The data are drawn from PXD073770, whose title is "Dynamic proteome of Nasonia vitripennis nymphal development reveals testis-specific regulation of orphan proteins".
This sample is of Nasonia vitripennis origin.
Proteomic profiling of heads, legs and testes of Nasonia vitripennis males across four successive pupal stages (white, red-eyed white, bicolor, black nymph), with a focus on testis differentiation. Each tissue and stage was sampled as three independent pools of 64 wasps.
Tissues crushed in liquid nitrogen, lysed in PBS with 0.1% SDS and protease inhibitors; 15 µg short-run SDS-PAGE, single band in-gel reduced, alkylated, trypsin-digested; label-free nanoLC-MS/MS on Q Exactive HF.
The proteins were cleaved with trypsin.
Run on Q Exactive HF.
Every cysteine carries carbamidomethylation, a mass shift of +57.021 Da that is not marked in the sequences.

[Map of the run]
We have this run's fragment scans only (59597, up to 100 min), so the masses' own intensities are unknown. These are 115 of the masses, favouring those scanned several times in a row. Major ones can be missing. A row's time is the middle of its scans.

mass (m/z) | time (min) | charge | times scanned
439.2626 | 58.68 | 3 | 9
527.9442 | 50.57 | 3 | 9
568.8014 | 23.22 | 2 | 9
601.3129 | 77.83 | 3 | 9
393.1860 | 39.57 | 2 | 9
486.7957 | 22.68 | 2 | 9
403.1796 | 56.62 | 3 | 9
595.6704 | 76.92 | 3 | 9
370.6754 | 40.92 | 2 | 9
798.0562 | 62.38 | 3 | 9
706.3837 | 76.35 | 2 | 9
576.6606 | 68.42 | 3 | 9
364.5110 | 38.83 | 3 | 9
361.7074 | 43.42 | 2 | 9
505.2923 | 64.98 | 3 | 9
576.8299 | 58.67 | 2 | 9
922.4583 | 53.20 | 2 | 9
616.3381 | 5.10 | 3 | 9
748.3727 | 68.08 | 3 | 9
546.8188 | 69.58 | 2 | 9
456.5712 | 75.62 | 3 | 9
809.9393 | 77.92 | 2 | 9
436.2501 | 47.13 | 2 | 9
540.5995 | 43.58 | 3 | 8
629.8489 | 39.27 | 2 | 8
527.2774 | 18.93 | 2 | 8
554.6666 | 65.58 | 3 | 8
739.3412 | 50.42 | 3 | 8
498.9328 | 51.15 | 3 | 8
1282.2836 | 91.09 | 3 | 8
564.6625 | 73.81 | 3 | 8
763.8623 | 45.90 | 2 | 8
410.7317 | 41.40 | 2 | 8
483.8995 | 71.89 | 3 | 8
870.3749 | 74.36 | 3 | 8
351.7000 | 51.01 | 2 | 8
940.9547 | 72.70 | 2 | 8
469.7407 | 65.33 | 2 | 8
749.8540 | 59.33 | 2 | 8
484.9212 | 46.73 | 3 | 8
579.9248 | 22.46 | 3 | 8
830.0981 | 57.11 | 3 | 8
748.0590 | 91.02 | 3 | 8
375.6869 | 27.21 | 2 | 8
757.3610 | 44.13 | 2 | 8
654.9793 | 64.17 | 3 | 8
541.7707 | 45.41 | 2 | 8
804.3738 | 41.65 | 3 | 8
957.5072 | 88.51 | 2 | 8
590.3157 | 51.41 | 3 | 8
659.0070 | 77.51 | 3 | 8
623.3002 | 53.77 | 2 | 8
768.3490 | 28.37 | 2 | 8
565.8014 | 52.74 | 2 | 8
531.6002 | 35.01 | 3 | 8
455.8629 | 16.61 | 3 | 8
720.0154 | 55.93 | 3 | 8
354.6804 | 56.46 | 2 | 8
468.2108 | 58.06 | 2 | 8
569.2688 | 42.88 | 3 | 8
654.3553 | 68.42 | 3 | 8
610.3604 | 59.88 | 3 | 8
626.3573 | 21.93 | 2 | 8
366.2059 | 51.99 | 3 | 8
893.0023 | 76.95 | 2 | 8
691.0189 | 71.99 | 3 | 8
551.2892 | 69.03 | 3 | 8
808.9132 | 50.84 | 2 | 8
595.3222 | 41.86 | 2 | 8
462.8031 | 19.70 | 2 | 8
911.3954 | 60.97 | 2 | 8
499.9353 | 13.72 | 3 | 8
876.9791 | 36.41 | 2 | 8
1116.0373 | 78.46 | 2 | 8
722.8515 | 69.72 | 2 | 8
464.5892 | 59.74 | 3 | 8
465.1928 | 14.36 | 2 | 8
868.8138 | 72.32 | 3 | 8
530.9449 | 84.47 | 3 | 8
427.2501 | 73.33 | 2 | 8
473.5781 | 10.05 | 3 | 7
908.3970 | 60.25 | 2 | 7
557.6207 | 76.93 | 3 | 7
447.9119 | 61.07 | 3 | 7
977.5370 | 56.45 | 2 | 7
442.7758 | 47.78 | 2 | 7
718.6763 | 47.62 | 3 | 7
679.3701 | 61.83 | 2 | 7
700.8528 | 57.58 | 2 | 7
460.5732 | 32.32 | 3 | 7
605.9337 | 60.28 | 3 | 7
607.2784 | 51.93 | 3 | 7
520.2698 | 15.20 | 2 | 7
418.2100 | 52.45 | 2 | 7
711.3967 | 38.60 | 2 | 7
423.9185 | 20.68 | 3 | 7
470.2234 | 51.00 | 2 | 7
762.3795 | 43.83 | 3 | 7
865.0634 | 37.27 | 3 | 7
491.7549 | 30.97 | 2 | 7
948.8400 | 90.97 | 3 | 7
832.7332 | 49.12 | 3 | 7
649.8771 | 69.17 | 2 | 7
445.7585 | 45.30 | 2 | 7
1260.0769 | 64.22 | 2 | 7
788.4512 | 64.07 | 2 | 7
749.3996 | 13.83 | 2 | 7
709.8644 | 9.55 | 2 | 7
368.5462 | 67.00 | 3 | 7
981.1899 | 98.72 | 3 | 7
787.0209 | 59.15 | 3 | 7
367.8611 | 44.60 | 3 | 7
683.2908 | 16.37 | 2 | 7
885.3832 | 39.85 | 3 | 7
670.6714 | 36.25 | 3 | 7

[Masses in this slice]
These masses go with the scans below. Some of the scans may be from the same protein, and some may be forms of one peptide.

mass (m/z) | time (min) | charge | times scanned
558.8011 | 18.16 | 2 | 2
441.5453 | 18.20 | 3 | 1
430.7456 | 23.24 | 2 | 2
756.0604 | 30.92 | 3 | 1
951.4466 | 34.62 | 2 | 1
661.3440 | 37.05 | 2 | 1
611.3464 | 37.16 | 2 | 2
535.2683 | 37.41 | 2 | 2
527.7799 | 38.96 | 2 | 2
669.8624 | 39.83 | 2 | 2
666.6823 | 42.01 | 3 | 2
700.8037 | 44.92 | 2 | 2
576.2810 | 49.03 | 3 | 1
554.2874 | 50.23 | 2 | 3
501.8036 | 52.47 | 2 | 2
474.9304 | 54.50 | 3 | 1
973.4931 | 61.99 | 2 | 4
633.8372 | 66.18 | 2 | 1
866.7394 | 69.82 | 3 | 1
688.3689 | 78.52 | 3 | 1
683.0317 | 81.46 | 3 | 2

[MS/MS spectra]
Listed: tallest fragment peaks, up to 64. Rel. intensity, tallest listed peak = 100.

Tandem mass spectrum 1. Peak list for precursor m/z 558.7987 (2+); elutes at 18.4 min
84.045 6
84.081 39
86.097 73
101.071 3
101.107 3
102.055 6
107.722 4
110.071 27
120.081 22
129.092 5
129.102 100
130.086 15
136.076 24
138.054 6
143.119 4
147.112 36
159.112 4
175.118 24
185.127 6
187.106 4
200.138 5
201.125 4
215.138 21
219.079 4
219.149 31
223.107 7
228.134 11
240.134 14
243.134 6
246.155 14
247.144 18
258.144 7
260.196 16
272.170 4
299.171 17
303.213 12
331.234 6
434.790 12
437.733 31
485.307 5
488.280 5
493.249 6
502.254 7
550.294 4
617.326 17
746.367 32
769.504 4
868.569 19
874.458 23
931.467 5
Explained peaks: 84.045 is E-H2O immonium, 84.081 is K-NH3 immonium, 86.097 is L/I immonium, 101.107 is K immonium, 102.055 is E immonium, 175.118 is y1, 215.138 is a2, 243.134 is b2, 246.155 is y2, 437.733 is y7(2+), 488.280 is y4, 493.249 is y8-H2O(2+), 502.254 is y8(2+), 617.326 is y5, 746.367 is y6, 874.458 is y7
Proposed peptide: LEKEELEAR
Probability: 95%
Protein: Tripeptidyl-peptidase 2 (100122357, A0A7M7IQV3)

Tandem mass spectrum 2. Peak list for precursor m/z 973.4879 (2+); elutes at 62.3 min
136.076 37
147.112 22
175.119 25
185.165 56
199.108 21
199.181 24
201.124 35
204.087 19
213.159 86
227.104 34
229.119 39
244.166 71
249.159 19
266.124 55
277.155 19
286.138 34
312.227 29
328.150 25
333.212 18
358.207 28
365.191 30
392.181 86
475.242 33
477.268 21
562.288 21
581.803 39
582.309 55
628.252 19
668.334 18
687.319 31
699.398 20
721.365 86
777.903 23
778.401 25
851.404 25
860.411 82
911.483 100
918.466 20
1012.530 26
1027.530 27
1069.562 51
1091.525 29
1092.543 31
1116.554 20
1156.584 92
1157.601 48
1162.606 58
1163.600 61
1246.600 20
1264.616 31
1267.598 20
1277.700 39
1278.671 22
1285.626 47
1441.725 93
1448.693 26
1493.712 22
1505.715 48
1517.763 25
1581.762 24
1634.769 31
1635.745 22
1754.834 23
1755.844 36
Explained peaks: 136.076 is Y immonium, 147.112 is y1, 185.165 is a2, 213.159 is b2, 244.166 is y2, 286.138 is int(VEG), 312.227 is b3, 358.207 is y3, 699.398 is y6, 911.483 is y8, 1012.530 is y9, 1069.562 is y10, 1156.584 is y11, 1285.626 is y12, 1448.693 is y13, 1505.715 is y14, 1634.769 is y15
Proposed peptide: VIVEGYESGTPDEVLNPK
Probability: 99%
Protein: Tyrosine--tRNA ligase (A0A7M7QIR2)

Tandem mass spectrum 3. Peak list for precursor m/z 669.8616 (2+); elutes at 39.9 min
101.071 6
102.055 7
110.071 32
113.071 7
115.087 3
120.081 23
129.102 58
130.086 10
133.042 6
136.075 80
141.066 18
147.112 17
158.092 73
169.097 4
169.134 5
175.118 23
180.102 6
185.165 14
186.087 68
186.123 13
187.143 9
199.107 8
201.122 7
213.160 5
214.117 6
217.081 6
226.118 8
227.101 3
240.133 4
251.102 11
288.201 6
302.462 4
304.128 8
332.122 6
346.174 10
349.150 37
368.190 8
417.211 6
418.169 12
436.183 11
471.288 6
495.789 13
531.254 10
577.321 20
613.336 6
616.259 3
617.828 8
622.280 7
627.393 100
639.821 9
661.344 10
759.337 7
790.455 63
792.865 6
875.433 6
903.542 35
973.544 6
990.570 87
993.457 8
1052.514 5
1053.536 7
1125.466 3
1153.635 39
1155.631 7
Explained peaks: 136.075 is Y immonium, 158.092 is a2, 175.118 is y1, 186.087 is b2, 201.122 is int(SL), 251.102 is int(YS), 288.201 is y2, 332.122 is b3-NH3, 349.150 is b3, 418.169 is b4-H2O, 436.183 is b4, 495.789 is y8(2+), 531.254 is b5-H2O, 577.321 is y9(2+), 627.393 is y5, 661.344 is precursor-NH3(2+), 790.455 is y6, 903.542 is y7, 973.544 is y8-NH3, 990.570 is y8, 1153.635 is y9
Proposed peptide: NAYSLYPNKLR
Probability: 99%
Protein: Tripeptidyl-peptidase 2 (100122357, A0A7M7IQV3)

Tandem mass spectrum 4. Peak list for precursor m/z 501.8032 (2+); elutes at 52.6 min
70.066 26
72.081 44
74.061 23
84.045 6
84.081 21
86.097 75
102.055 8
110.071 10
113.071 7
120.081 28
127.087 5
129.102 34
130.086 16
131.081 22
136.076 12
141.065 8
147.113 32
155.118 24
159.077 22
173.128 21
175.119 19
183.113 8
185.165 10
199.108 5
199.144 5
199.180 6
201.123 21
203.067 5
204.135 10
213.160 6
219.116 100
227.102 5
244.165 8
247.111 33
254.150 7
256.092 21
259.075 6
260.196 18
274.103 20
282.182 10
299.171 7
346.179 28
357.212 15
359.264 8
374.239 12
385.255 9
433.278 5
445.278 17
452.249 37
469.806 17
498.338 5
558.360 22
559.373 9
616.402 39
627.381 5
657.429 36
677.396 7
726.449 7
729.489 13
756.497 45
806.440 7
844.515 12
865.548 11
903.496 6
Explained peaks: 72.081 is V immonium, 84.081 is K-NH3 immonium, 86.097 is L/I immonium, 129.102 is y1-H2O, 130.086 is y1-NH3, 147.113 is y1, 183.113 is b2-CH4SO, 185.165 is int(VL-CO), 199.144 is int(VV), 213.160 is int(VL), 219.116 is a2, 247.111 is b2, 260.196 is y2, 282.182 is b3-CH4SO, 299.171 is int(LAN), 346.179 is b3, 357.212 is y3-NH3, 374.239 is y3, 445.278 is y4, 469.806 is precursor-CH4SO(2+), 558.360 is y5, 657.429 is y6, 756.497 is y7
Proposed peptide: M[Oxidation]VVVLANLK
Probability: 99%
Protein: Tyrosine--tRNA ligase (A0A7M7QIR2)
Looks chimeric with: ASDLGSIVIK (2+), giving 159.077 is b2, 274.103 is b3, 359.264 is y3, 616.402 is y6, 729.489 is y7, 844.515 is y8

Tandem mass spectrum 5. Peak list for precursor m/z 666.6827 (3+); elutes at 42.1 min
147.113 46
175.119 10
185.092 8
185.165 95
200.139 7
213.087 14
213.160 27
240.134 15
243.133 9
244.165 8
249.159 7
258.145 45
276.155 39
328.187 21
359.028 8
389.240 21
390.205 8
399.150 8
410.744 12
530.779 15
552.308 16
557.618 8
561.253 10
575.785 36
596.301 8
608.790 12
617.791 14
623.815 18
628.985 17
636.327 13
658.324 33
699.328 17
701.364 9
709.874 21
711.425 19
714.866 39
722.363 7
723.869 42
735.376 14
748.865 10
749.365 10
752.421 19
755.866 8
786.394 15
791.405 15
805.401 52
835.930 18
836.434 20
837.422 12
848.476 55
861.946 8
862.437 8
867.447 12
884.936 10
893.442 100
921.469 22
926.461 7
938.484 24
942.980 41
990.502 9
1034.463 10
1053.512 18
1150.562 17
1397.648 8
Explained peaks: 147.113 is y1, 185.092 is int(PD-CO), 185.165 is a2, 213.087 is int(PD), 213.160 is b2, 243.133 is int(IE), 258.145 is y2-H2O, 276.155 is y2, 328.187 is b3, 389.240 is y3, 399.150 is int(PDAD), 530.779 is b9(2+), 552.308 is y4, 557.618 is y14(3+), 575.785 is y10(2+), 623.815 is b11(2+), 628.985 is y16(3+), 658.324 is b12-H2O(2+), 714.866 is b13-H2O(2+), 722.363 is y12(2+), 723.869 is b13(2+), 752.421 is y6, 786.394 is y13(2+), 805.401 is b14(2+), 835.930 is y14(2+), 836.434 is y14(2+) 13C, 848.476 is b7, 861.946 is b15(2+), 867.447 is y7, 884.936 is y15-NH3(2+), 893.442 is y15(2+), 926.461 is b16(2+), 938.484 is y8, 942.980 is y16(2+), 1053.512 is y9, 1150.562 is y10
Proposed peptide: IVDVQRHPDADSLYIEK
Probability: 99%
Protein: Tyrosine--tRNA ligase (A0A7M7QIR2)

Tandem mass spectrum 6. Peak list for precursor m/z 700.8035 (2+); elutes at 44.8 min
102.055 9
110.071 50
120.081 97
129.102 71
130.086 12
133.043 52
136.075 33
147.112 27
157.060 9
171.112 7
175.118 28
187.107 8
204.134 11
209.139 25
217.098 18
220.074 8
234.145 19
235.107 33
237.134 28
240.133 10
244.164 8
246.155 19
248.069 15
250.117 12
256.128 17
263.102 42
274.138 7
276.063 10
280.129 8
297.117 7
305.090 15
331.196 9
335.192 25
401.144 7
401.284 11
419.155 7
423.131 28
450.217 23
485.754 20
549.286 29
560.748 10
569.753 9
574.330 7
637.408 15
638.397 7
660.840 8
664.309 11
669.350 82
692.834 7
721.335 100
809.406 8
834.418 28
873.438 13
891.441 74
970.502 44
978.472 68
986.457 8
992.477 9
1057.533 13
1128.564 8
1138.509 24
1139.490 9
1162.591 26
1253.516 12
Explained peaks: 120.081 is F immonium, 129.102 is y1-H2O, 130.086 is y1-NH3, 133.043 is C(cam) immonium, 147.112 is y1, 171.112 is int(GL), 220.074 is int(CS-CO), 234.145 is y2, 235.107 is a2, 248.069 is int(CS), 263.102 is b2, 276.063 is int(DC), 305.090 is int(CSG), 335.192 is y3, 423.131 is b3, 450.217 is y4, 549.286 is y5, 560.748 is y11-H2O(2+), 569.753 is y11(2+), 664.309 is y6, 721.335 is y7, 834.418 is y8, 873.438 is y9-H2O, 891.441 is y9, 978.472 is y10, 1138.509 is y11, 1253.516 is y12
Proposed peptide: FDCSGLGDVDTSK
Probability: 99%
Protein: Tripeptidyl-peptidase 2 (100122357, A0A7M7IQV3)
Looks chimeric with: SSVASPPVCLEAGK (2+), giving 204.134 is y2, 274.138 is b3, 970.502 is y9, 1057.533 is y10, 1128.564 is y11

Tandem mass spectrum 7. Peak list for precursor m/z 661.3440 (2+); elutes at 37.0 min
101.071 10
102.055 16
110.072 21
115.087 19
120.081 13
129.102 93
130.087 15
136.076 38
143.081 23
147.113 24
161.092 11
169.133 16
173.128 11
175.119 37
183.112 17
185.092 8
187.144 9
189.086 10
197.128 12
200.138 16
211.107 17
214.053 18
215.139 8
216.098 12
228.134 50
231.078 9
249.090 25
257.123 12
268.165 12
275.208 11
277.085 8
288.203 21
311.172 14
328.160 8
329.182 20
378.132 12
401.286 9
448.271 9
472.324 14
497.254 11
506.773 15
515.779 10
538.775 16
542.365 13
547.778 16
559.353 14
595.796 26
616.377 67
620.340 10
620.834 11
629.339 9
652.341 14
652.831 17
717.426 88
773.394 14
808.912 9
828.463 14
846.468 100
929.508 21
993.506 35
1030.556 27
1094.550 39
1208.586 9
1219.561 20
Explained peaks: 102.055 is E immonium, 175.119 is y1, 200.138 is a2, 211.107 is b2-NH3, 216.098 is int(NT), 228.134 is b2, 231.078 is int(TM[Oxidation]-H2O), 249.090 is int(TM[Oxidation]), 277.085 is int(M[Oxidation]E), 288.203 is y2, 311.172 is b3-H2O, 329.182 is b3, 378.132 is int(TM[Oxidation]E), 401.286 is y3, 472.324 is y4, 497.254 is y9(2+), 515.779 is y10-CH4SO(2+), 538.775 is y10-H2O(2+), 547.778 is y10(2+), 559.353 is y5, 595.796 is y11-H2O(2+), 616.377 is y6, 629.339 is precursor-CH4SO(2+), 652.341 is precursor-H2O(2+), 652.831 is precursor-NH3(2+), 717.426 is y7, 828.463 is y8-H2O, 846.468 is y8, 929.508 is y9-CH4SO, 993.506 is y9, 1030.556 is y10-CH4SO, 1094.550 is y10, 1208.586 is y11
Proposed peptide: INTM[Oxidation]ETGSAIIR
Probability: 99%
Protein: Tripeptidyl-peptidase 2 (100122357, A0A7M7IQV3)

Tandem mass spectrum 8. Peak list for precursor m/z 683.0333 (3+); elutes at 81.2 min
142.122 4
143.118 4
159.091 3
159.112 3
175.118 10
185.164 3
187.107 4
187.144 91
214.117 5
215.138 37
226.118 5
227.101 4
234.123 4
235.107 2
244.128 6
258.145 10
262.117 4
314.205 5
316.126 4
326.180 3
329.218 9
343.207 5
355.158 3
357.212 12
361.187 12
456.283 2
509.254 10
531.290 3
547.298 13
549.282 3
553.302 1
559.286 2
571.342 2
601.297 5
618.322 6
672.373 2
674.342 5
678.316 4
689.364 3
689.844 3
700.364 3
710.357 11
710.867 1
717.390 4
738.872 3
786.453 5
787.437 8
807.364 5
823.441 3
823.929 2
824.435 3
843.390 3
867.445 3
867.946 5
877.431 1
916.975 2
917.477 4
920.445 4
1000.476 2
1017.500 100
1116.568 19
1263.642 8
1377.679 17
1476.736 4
Explained peaks: 159.112 is int(VS-CO), 175.118 is y1, 187.107 is int(VS), 187.144 is a2, 214.117 is int(VN), 215.138 is b2, 234.123 is int(NF-CO), 244.128 is int(KD), 258.145 is int(SGL), 262.117 is int(NF), 314.205 is b3, 357.212 is int(IVSG), 361.187 is int(VNF), 509.254 is y8(2+), 549.282 is y4, 571.342 is b6, 678.316 is y5, 738.872 is y12(2+), 807.364 is y6, 823.929 is y14(2+), 867.445 is y15(2+), 867.946 is y15(2+) 13C, 916.975 is y16(2+), 917.477 is y16(2+) 13C, 920.445 is y7, 1000.476 is y8-NH3, 1017.500 is y8, 1116.568 is y9, 1263.642 is y10, 1377.679 is y11, 1476.736 is y12
Proposed peptide: TIVSGLVNFVPIEEMKDR
Probability: 99%
Protein: Tyrosine--tRNA ligase (A0A7M7QIR2)

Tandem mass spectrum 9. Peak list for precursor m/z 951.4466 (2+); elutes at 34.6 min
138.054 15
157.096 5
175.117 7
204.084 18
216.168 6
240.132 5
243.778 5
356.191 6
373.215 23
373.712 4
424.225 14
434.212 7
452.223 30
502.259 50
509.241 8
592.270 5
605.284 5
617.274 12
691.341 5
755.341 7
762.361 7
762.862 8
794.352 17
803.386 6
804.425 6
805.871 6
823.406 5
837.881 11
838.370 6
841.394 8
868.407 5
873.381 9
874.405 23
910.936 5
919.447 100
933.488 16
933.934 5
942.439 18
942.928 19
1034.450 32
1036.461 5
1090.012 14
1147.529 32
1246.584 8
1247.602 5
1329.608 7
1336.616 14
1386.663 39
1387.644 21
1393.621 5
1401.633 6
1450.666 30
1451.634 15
Explained peaks: 157.096 is b2, 175.117 is y1, 356.191 is y3-NH3, 373.215 is y3, 424.225 is a5, 434.212 is b5-H2O, 452.223 is b5, 502.259 is y4, 509.241 is b6, 617.274 is y5, 691.341 is b8-CH4SO, 755.341 is b8, 762.361 is y14-CH4SO(2+), 762.862 is y14-CH4SO(2+) 13C, 794.352 is y14(2+), 803.386 is y7, 804.425 is b9-CH4SO, 805.871 is y15-CH4SO(2+), 837.881 is y15(2+), 841.394 is y16-CH4SO(2+), 873.381 is y16(2+), 874.405 is y8, 942.439 is precursor-H2O(2+), 942.928 is precursor-NH3(2+), 1034.450 is y9, 1147.529 is y10, 1246.584 is y11, 1336.616 is b14-CH4SO, 1386.663 is y13-CH4SO, 1393.621 is y12, 1450.666 is y13
Proposed peptide: GVASHGM[Oxidation]VLCASVDEPTR
Probability: 99%
Protein: Tyrosine--tRNA ligase (A0A7M7QIR2)

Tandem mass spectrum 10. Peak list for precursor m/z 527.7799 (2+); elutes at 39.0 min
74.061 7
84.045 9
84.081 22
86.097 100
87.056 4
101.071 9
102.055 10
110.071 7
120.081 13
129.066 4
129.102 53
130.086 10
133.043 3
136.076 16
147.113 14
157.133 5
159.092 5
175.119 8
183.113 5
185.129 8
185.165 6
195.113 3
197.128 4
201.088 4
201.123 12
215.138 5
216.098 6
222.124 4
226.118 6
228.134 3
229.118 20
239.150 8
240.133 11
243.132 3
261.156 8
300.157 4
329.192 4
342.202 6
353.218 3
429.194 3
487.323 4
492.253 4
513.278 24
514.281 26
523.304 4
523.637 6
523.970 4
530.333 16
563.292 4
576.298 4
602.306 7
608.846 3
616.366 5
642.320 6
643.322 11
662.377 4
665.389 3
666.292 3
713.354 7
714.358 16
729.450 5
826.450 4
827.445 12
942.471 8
Explained peaks: 84.045 is E-H2O immonium, 86.097 is L/I immonium, 102.055 is E immonium, 175.119 is y1, 201.123 is a2, 229.118 is b2, 300.157 is int(DLA), 329.192 is y3, 342.202 is b3, 429.194 is int(DLAE), 513.278 is y5, 642.320 is y6, 713.354 is y7
Proposed peptide: IDLAEPSGPR
Probability: 99%
Protein: Tyrosine--tRNA ligase (A0A7M7QIR2)

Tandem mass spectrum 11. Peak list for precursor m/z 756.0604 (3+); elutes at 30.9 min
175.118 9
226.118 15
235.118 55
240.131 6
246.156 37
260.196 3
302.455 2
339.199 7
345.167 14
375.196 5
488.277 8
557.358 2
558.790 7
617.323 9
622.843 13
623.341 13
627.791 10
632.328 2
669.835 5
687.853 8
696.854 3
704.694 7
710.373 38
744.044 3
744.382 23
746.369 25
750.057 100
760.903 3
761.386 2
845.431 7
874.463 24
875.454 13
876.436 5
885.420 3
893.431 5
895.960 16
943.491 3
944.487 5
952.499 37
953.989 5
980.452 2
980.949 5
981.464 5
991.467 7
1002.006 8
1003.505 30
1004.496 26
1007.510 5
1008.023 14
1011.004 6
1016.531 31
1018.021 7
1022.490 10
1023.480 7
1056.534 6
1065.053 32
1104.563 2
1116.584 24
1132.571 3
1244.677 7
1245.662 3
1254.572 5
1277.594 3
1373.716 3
Relative to scan 1, the neutral mass is about 1149.58 Da heavier. Shared peaks include scan 1's y1, y2, y4, y5, y6 and y7.
Explained peaks: 175.118 is y1, 226.118 is int(PQ), 235.118 is b2, 246.156 is y2, 339.199 is int(PQL), 345.167 is b3-H2O, 375.196 is y3, 488.277 is y4, 558.790 is y9(2+), 617.323 is y5, 622.843 is y10(2+), 623.341 is b11-H2O(2+), 632.328 is b11(2+), 687.853 is b12-H2O(2+), 696.854 is b12(2+), 710.373 is y18(3+), 746.369 is y6, 750.057 is precursor-H2O(3+), 760.903 is b13(2+), 845.431 is y14(2+), 874.463 is y7, 893.431 is b8, 895.960 is y15(2+), 943.491 is y16-H2O(2+), 952.499 is y16(2+), 1002.006 is b17-H2O(2+), 1003.505 is y8, 1007.510 is y17-H2O(2+), 1008.023 is y17-NH3(2+), 1011.004 is b17(2+), 1016.531 is y17(2+), 1022.490 is b9, 1056.534 is y18-NH3(2+), 1065.053 is y18(2+), 1116.584 is y9, 1132.571 is b10-H2O, 1244.677 is y10, 1245.662 is b11-H2O, 1373.716 is y11
Proposed peptide: HPQLTTSQEKLEKEELEAR
Probability: 99%
Protein: Tripeptidyl-peptidase 2 (100122357, A0A7M7IQV3)

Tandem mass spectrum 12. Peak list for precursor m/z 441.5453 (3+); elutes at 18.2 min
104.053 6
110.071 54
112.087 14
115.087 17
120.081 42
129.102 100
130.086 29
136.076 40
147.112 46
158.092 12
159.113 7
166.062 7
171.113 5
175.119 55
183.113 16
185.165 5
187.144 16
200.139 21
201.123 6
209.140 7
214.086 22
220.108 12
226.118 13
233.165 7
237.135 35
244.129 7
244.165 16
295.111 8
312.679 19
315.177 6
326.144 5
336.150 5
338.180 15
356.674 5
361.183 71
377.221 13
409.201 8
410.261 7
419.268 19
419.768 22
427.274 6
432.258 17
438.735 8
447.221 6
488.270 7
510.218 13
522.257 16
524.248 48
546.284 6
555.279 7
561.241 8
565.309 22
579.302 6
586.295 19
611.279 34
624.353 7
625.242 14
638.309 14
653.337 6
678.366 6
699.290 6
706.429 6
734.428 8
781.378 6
Explained peaks: 104.053 is M immonium, 110.071 is H immonium, 112.087 is R-NH3 immonium, 136.076 is Y immonium, 158.092 is y1-NH3, 175.119 is y1, 209.140 is a2, 237.135 is b2, 338.180 is b3, 356.674 is b6(2+), 361.183 is y3, 524.248 is y4, 565.309 is b5, 611.279 is y5
Proposed peptide: VHTINM[Oxidation]SYGER
Probability: 99%
Protein: Tripeptidyl-peptidase 2 (100122357, A0A7M7IQV3)

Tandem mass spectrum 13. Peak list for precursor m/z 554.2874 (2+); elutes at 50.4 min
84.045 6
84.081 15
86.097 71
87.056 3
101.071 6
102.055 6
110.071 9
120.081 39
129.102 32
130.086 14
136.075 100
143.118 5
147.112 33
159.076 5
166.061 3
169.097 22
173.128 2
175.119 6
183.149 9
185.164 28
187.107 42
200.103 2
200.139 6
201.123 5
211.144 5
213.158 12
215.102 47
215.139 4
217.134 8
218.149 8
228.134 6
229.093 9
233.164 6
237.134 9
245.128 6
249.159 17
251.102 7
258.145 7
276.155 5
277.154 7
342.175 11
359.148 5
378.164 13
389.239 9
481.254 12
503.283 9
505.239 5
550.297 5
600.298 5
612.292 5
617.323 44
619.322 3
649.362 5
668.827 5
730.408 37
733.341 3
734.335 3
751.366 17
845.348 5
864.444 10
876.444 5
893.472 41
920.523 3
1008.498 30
Explained peaks: 84.045 is E-H2O immonium, 84.081 is K-NH3 immonium, 86.097 is L/I immonium, 87.056 is N immonium, 102.055 is E immonium, 129.102 is y1-H2O, 130.086 is y1-NH3, 136.075 is Y immonium, 147.112 is y1, 187.107 is a2, 200.139 is int(LN-CO), 215.102 is b2, 228.134 is int(LN), 229.093 is int(NN), 249.159 is int(YL-CO), 258.145 is y2-H2O, 276.155 is y2, 277.154 is int(YL), 342.175 is int(LNN), 378.164 is b3, 389.239 is y3, 503.283 is y4, 505.239 is int(YLNN), 600.298 is y5-NH3, 617.323 is y5, 730.408 is y6, 876.444 is y7-NH3, 893.472 is y7, 1008.498 is y8
Proposed peptide: VDYLNNLEK
Probability: 99%
Protein: Tripeptidyl-peptidase 2 (100122357, A0A7M7IQV3)

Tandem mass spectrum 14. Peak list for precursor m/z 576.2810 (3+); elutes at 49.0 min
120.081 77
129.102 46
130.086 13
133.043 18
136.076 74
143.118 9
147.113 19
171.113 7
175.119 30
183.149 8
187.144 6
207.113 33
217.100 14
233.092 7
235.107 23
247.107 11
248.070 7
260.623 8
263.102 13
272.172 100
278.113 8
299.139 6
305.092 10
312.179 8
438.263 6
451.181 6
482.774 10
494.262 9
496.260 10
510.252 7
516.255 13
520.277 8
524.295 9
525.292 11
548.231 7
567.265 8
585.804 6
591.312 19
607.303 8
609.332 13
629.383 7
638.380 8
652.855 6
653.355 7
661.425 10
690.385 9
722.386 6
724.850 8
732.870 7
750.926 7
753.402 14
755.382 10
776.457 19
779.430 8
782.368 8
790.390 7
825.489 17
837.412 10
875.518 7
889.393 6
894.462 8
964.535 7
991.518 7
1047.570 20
Compared with scan 6, this peptide measures about 326.23 Da heavier. The peaks in common include scan 6's b2 and y1. Shifted by that mass, divided by the ion's charge: scan 6's y3 to 661.425 (y6 here), y4 to 776.457 (y7 here), y5 to 875.518 (y8 here), y7 to 1047.570 (y10 here), y11(2+) to 732.870 (y14(2+) here).
Explained peaks: 120.081 is F immonium, 129.102 is y1-H2O, 130.086 is y1-NH3, 133.043 is C(cam) immonium, 147.113 is y1, 235.107 is a2, 263.102 is b2, 305.092 is int(CSG), 438.263 is y8(2+), 652.855 is y13(2+), 653.355 is y13(2+) 13C, 661.425 is y6, 732.870 is y14(2+), 776.457 is y7, 790.390 is y15(2+), 875.518 is y8, 1047.570 is y10
Proposed peptide: FDCSGLGDVDTSKVVK
Probability: 99%
Protein: Tripeptidyl-peptidase 2 (100122357, A0A7M7IQV3)
Looks chimeric with: RPFDPAAHDLDATFR (3+), giving 175.119 is y1, 516.255 is b4, 722.386 is y6, 755.382 is b7, 837.412 is y7

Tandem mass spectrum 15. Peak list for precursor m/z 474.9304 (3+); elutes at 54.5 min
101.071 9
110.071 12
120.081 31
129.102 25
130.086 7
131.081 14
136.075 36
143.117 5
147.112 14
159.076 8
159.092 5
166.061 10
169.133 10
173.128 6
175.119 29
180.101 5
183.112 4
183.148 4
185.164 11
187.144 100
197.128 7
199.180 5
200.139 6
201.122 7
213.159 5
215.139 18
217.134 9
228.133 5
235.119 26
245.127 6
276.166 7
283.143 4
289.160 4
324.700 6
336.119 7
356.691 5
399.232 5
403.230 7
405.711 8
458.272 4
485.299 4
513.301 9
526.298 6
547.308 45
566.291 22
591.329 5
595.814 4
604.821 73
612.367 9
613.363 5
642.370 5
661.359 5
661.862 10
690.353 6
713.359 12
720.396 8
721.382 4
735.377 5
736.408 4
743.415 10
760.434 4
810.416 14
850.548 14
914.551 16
Explained peaks: 131.081 is int(TG-CO), 136.075 is Y immonium, 159.076 is int(TG), 175.119 is y1, 187.144 is a2, 197.128 is b2-H2O, 215.139 is b2, 336.119 is int(DGY), 547.308 is y10(2+), 595.814 is y11-H2O(2+), 604.821 is y11(2+), 642.370 is y6-NH3, 661.359 is y12(2+), 743.415 is y7-NH3, 760.434 is y7
Proposed peptide: TIDGYLTGITGRR
Probability: 90%
Protein: Tripeptidyl-peptidase 2 (100122357, A0A7M7IQV3)

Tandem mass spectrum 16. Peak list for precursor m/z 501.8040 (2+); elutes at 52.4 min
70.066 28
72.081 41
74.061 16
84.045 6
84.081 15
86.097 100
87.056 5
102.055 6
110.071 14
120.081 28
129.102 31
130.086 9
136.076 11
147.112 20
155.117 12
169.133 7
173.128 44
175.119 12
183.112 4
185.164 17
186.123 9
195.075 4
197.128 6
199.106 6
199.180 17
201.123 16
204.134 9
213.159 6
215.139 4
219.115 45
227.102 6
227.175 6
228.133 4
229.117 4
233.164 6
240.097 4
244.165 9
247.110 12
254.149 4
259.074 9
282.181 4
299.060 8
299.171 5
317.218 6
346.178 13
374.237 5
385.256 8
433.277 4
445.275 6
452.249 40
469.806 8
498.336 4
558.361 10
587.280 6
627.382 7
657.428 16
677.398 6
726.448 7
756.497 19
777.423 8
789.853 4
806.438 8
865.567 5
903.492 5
The same precursor as scan 4 and at about the same time. Shared peaks include scan 4's b2, b3, y1, y3, y4, y5, y6 and y7.
Explained peaks: 72.081 is V immonium, 84.081 is K-NH3 immonium, 86.097 is L/I immonium, 87.056 is N immonium, 129.102 is y1-H2O, 130.086 is y1-NH3, 147.112 is y1, 183.112 is b2-CH4SO, 219.115 is a2, 247.110 is b2, 282.181 is b3-CH4SO, 299.171 is int(LAN), 346.178 is b3, 374.237 is y3, 445.275 is y4, 469.806 is precursor-CH4SO(2+), 558.361 is y5, 657.428 is y6, 756.497 is y7
Proposed peptide: M[Oxidation]VVVLANLK
Probability: 99%
Protein: Tyrosine--tRNA ligase (A0A7M7QIR2)

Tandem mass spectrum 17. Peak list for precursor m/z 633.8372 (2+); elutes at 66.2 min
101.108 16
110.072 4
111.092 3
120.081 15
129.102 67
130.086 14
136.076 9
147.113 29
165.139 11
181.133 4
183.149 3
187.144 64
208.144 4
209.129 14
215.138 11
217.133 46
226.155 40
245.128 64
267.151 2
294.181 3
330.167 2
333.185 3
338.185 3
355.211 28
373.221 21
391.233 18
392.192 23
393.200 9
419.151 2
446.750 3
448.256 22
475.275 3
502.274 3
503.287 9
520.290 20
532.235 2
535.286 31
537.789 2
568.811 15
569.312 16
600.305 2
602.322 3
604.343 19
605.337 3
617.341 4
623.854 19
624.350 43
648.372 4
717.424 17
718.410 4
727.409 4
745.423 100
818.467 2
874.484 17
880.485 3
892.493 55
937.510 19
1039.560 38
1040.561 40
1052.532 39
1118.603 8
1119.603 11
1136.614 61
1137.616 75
Explained peaks: 136.076 is Y immonium, 187.144 is a2, 215.138 is b2, 330.167 is b3, 333.185 is y3, 503.287 is y5, 532.235 is b5-H2O, 604.343 is y6, 717.424 is y7, 880.485 is y8, 937.510 is y9, 1052.532 is y10
Proposed peptide: TIDGYLTGITGR
Probability: 99%
Protein: Tripeptidyl-peptidase 2 (100122357, A0A7M7IQV3)
Looks chimeric with: KPFFPLSGPFK (2+), giving 147.113 is y1, 226.155 is b2, 294.181 is y2, 373.221 is b3, 391.233 is y3, 448.256 is y4, 520.290 is b4, 535.286 is y5, 617.341 is b5, 648.372 is y6, 745.423 is y7, 874.484 is b8, 892.493 is y8, 1039.560 is y9, 1118.603 is b10, 1136.614 is y10

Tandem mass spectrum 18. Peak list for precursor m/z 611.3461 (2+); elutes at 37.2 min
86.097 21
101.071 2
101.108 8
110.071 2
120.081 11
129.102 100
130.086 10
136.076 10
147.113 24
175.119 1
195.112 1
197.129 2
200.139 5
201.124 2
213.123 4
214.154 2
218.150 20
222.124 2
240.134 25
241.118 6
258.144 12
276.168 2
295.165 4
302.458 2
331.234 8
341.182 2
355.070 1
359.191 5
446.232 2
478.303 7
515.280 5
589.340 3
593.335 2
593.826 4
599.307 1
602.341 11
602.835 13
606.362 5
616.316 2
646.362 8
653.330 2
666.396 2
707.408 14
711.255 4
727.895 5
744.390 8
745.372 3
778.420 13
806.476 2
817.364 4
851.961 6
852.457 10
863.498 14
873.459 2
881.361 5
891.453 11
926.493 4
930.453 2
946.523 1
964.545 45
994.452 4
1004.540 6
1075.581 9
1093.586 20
Explained peaks: 86.097 is L/I immonium, 101.071 is Q immonium, 101.108 is a1, 120.081 is F immonium, 129.102 is y1-H2O, 130.086 is y1-NH3, 147.113 is y1, 200.139 is y2-H2O, 201.124 is y2-NH3, 218.150 is y2, 240.134 is b2-H2O, 241.118 is b2-NH3, 258.144 is b2, 331.234 is y3, 341.182 is b3-H2O, 359.191 is b3, 446.232 is b8(2+), 478.303 is y4, 515.280 is b5, 599.307 is b6-NH3, 602.341 is precursor-H2O(2+), 602.835 is precursor-NH3(2+), 606.362 is y5, 707.408 is y6, 744.390 is b7, 806.476 is y7, 863.498 is y8, 891.453 is b8, 964.545 is y9, 1004.540 is b9, 1075.581 is b10, 1093.586 is y10
Proposed peptide: KETGVTQFLAK
Probability: 99%
Protein: Tripeptidyl-peptidase 2 (100122357, A0A7M7IQV3)

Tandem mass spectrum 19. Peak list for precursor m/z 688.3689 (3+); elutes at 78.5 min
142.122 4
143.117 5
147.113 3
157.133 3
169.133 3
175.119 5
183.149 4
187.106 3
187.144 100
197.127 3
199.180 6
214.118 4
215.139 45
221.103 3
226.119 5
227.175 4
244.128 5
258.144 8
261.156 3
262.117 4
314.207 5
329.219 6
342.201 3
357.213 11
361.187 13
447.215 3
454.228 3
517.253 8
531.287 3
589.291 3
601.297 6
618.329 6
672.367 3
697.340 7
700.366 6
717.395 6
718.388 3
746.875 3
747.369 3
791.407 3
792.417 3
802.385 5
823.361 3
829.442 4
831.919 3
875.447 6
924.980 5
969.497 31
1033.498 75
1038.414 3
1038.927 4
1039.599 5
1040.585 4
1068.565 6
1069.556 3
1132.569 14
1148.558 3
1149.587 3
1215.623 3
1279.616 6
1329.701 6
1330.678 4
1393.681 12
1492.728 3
Against scan 8, this peptide measures about 16.01 Da heavier. Recurring here: that scan's b2, b3 and y1. Shifted by that mass, divided by the ion's charge: that scan's y6 to 823.361, y8 to 1033.498, y8(2+) to 517.253, y9 to 1132.569, y11 to 1393.681.
Explained peaks: 175.119 is y1, 187.106 is int(VS), 187.144 is a2, 197.127 is b2-H2O, 214.118 is int(VN), 215.139 is b2, 244.128 is int(KD), 258.144 is int(SGL), 262.117 is int(NF), 314.207 is b3, 357.213 is int(IVSG), 361.187 is int(VNF), 517.253 is y8(2+), 697.340 is y11(2+), 746.875 is y12(2+), 823.361 is y6, 831.919 is y14(2+), 875.447 is y15(2+), 924.980 is y16(2+), 969.497 is y8-CH4SO, 1033.498 is y8, 1068.565 is y9-CH4SO, 1132.569 is y9, 1393.681 is y11, 1492.728 is y12
Proposed peptide: TIVSGLVNFVPIEEM[Oxidation]KDR
Probability: 99%
Protein: Tyrosine--tRNA ligase (A0A7M7QIR2)

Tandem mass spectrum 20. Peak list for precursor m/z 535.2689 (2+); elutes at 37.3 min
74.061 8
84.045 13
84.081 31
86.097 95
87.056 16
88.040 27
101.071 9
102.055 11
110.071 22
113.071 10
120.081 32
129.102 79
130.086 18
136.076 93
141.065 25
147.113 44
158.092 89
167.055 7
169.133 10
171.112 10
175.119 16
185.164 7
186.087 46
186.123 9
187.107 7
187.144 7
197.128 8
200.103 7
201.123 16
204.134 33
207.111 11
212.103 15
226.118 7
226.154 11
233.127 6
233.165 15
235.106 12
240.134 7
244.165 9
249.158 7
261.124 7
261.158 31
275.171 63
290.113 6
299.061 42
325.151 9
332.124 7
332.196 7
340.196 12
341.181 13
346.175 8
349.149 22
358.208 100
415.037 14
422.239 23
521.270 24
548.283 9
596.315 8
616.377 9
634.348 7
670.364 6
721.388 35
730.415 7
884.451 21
Relative to scan 3, the neutral mass is about 269.19 Da lighter. The peaks in common include that scan's b2 and b3. Shifted by that mass: that scan's y5 to 358.208 (y3 here), y6 to 521.270 (y4 here), y7 to 634.348 (y5 here), y8 to 721.388 (y6 here), y9 to 884.451 (y7 here).
Explained peaks: 84.081 is K-NH3 immonium, 86.097 is L/I immonium, 87.056 is a1, 129.102 is y1-H2O, 130.086 is y1-NH3, 136.076 is Y immonium, 147.113 is y1, 158.092 is a2, 186.087 is b2, 201.123 is int(SL), 207.111 is int(AY-CO), 212.103 is int(PN), 233.127 is int(YP-CO), 235.106 is int(AY), 261.124 is int(YP), 261.158 is y2, 332.124 is b3-NH3, 340.196 is y3-H2O, 341.181 is y3-NH3, 349.149 is b3, 358.208 is y3, 521.270 is y4, 634.348 is y5, 721.388 is y6, 884.451 is y7
Proposed peptide: NAYSLYPNK
Probability: 99%
Protein: Tripeptidyl-peptidase 2 (100122357, A0A7M7IQV3)

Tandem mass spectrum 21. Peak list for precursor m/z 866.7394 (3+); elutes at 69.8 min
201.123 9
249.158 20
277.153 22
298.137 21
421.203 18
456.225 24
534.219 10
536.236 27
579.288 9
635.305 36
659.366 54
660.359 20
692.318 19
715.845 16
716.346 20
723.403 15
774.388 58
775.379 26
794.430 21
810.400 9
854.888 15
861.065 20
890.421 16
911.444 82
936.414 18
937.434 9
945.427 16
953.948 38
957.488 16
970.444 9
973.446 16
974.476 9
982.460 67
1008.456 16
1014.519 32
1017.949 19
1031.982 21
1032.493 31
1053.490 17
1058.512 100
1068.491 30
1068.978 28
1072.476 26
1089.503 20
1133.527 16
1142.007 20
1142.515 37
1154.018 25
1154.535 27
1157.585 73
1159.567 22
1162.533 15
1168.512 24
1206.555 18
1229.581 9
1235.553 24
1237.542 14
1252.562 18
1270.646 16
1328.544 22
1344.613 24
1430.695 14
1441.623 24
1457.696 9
Explained peaks: 421.203 is b3, 456.225 is y7(2+), 536.236 is b4, 579.288 is y9(2+), 635.305 is b5, 659.366 is y5, 692.318 is b6, 715.845 is y11(2+), 716.346 is y11(2+) 13C, 774.388 is y6, 854.888 is y13(2+), 861.065 is precursor-NH3(3+), 890.421 is b8, 911.444 is y7, 945.427 is y15-NH3(2+), 953.948 is y15(2+), 970.444 is b16(2+), 973.446 is y16-H2O(2+), 982.460 is y16(2+), 1031.982 is y17(2+), 1032.493 is y17(2+) 13C, 1053.490 is b9, 1058.512 is y8, 1089.503 is y18(2+), 1154.018 is y19(2+), 1157.585 is y9, 1168.512 is b10, 1235.553 is y20(2+), 1270.646 is y10, 1328.544 is b11, 1430.695 is y11, 1441.623 is b12
Proposed peptide: KYEDVGPTYDCIVFHDGQIWR
Probability: 99%
Protein: Tripeptidyl-peptidase 2 (100122357, A0A7M7IQV3)

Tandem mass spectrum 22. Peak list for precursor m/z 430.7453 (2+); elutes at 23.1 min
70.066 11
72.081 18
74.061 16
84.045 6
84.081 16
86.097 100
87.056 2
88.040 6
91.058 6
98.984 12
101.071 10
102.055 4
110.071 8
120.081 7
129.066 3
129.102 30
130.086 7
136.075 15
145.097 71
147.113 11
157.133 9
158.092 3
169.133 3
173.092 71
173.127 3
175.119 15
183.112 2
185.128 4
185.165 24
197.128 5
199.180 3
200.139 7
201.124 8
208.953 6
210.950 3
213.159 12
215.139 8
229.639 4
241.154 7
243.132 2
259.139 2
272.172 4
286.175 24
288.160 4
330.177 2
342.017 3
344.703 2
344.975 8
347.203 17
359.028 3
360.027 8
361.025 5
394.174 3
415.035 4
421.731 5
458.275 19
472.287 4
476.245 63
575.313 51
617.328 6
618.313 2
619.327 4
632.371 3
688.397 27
Explained peaks: 72.081 is V immonium, 74.061 is a1, 84.045 is E-H2O immonium, 86.097 is L/I immonium, 102.055 is E immonium, 145.097 is a2, 157.133 is int(AL-CO), 158.092 is y1-NH3, 173.092 is b2, 175.119 is y1, 185.128 is int(AL), 185.165 is int(LV-CO), 213.159 is int(LV), 259.139 is y2-NH3, 286.175 is b3, 288.160 is y5(2+), 330.177 is y3-NH3, 344.703 is y6(2+), 347.203 is y3, 476.245 is y4, 575.313 is y5, 688.397 is y6
Proposed peptide: TALVEATR
Probability: 99%
Protein: Tripeptidyl-peptidase 2 (100122357, A0A7M7IQV3)

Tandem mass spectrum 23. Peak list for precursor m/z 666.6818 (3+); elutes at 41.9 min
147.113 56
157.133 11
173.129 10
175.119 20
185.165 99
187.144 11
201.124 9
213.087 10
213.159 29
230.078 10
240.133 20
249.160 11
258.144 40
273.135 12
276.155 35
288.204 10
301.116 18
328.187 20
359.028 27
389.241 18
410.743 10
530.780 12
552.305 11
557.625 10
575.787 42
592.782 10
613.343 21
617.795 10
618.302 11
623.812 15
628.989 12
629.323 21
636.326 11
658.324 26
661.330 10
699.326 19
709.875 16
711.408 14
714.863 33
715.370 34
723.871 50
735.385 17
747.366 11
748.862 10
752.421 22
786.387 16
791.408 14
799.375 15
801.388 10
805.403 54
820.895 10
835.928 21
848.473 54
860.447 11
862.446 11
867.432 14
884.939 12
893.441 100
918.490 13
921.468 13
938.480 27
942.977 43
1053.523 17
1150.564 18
Same precursor as scan 5 and at about the same time. The peaks in common include scan 5's y10, y10(2+), y13(2+), y14(2+), y14(3+), y15(2+), y16(2+) and y16(3+).
Explained peaks: 147.113 is y1, 173.129 is int(SL-CO), 185.165 is a2, 201.124 is int(SL), 213.087 is int(PD), 213.159 is b2, 258.144 is y2-H2O, 276.155 is y2, 328.187 is b3, 389.241 is y3, 530.780 is b9(2+), 552.305 is y4, 557.625 is y14(3+), 575.787 is y10(2+), 623.812 is b11(2+), 628.989 is y16(3+), 629.323 is y16(3+) 13C, 658.324 is b12-H2O(2+), 711.408 is b6, 714.863 is b13-H2O(2+), 715.370 is b13-H2O(2+) 13C, 723.871 is b13(2+), 735.385 is y6-NH3, 752.421 is y6, 786.387 is y13(2+), 805.403 is b14(2+), 835.928 is y14(2+), 848.473 is b7, 884.939 is y15-NH3(2+), 893.441 is y15(2+), 921.468 is y8-NH3, 938.480 is y8, 942.977 is y16(2+), 1053.523 is y9, 1150.564 is y10
Proposed peptide: IVDVQRHPDADSLYIEK
Probability: 99%
Protein: Tyrosine--tRNA ligase (A0A7M7QIR2)

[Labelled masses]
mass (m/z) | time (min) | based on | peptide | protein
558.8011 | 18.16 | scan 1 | LEKEELEAR | Tripeptidyl-peptidase 2 (A0A7M7IQV3)
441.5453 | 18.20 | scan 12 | VHTINM[Oxidation]SYGER | Tripeptidyl-peptidase 2 (A0A7M7IQV3)
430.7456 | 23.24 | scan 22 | TALVEATR | Tripeptidyl-peptidase 2 (A0A7M7IQV3)
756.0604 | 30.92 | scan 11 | HPQLTTSQEKLEKEELEAR | Tripeptidyl-peptidase 2 (A0A7M7IQV3)
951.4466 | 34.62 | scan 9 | GVASHGM[Oxidation]VLCASVDEPTR | Tyrosine--tRNA ligase (A0A7M7QIR2)
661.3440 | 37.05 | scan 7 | INTM[Oxidation]ETGSAIIR | Tripeptidyl-peptidase 2 (A0A7M7IQV3)
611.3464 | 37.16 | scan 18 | KETGVTQFLAK | Tripeptidyl-peptidase 2 (A0A7M7IQV3)
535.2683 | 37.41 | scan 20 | NAYSLYPNK | Tripeptidyl-peptidase 2 (A0A7M7IQV3)
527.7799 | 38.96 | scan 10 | IDLAEPSGPR | Tyrosine--tRNA ligase (A0A7M7QIR2)
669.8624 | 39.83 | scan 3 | NAYSLYPNKLR | Tripeptidyl-peptidase 2 (A0A7M7IQV3)
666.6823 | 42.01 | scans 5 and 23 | IVDVQRHPDADSLYIEK | Tyrosine--tRNA ligase (A0A7M7QIR2)
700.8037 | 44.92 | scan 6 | FDCSGLGDVDTSK | Tripeptidyl-peptidase 2 (A0A7M7IQV3)
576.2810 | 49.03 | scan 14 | FDCSGLGDVDTSKVVK | Tripeptidyl-peptidase 2 (A0A7M7IQV3)
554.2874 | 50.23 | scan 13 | VDYLNNLEK | Tripeptidyl-peptidase 2 (A0A7M7IQV3)
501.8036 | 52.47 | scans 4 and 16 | M[Oxidation]VVVLANLK | Tyrosine--tRNA ligase (A0A7M7QIR2)
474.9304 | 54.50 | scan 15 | TIDGYLTGITGRR | Tripeptidyl-peptidase 2 (A0A7M7IQV3)
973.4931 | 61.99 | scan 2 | VIVEGYESGTPDEVLNPK | Tyrosine--tRNA ligase (A0A7M7QIR2)
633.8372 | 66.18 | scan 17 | TIDGYLTGITGR | Tripeptidyl-peptidase 2 (A0A7M7IQV3)
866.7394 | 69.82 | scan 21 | KYEDVGPTYDCIVFHDGQIWR | Tripeptidyl-peptidase 2 (A0A7M7IQV3)
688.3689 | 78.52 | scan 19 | TIVSGLVNFVPIEEM[Oxidation]KDR | Tyrosine--tRNA ligase (A0A7M7QIR2)
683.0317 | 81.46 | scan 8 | TIVSGLVNFVPIEEMKDR | Tyrosine--tRNA ligase (A0A7M7QIR2)

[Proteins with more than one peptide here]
- Scans 1, 3, 6, 7, 11, 12, 13, 14, 15, 17, 18, 20, 21 and 22: 14 peptides of Tripeptidyl-peptidase 2 (100122357, A0A7M7IQV3). These scans cover residues 19-29, 68-96, 116-126, 144-151, 160-208, 302-313 and 325-335 of its 1272 residues.
- Scans 2, 4, 5, 8, 9, 10, 16, 19 and 23: 6 peptides of Tyrosine--tRNA ligase (A0A7M7QIR2). These scans cover residues 427-480, 486-503 and 520-537 of its 582 residues.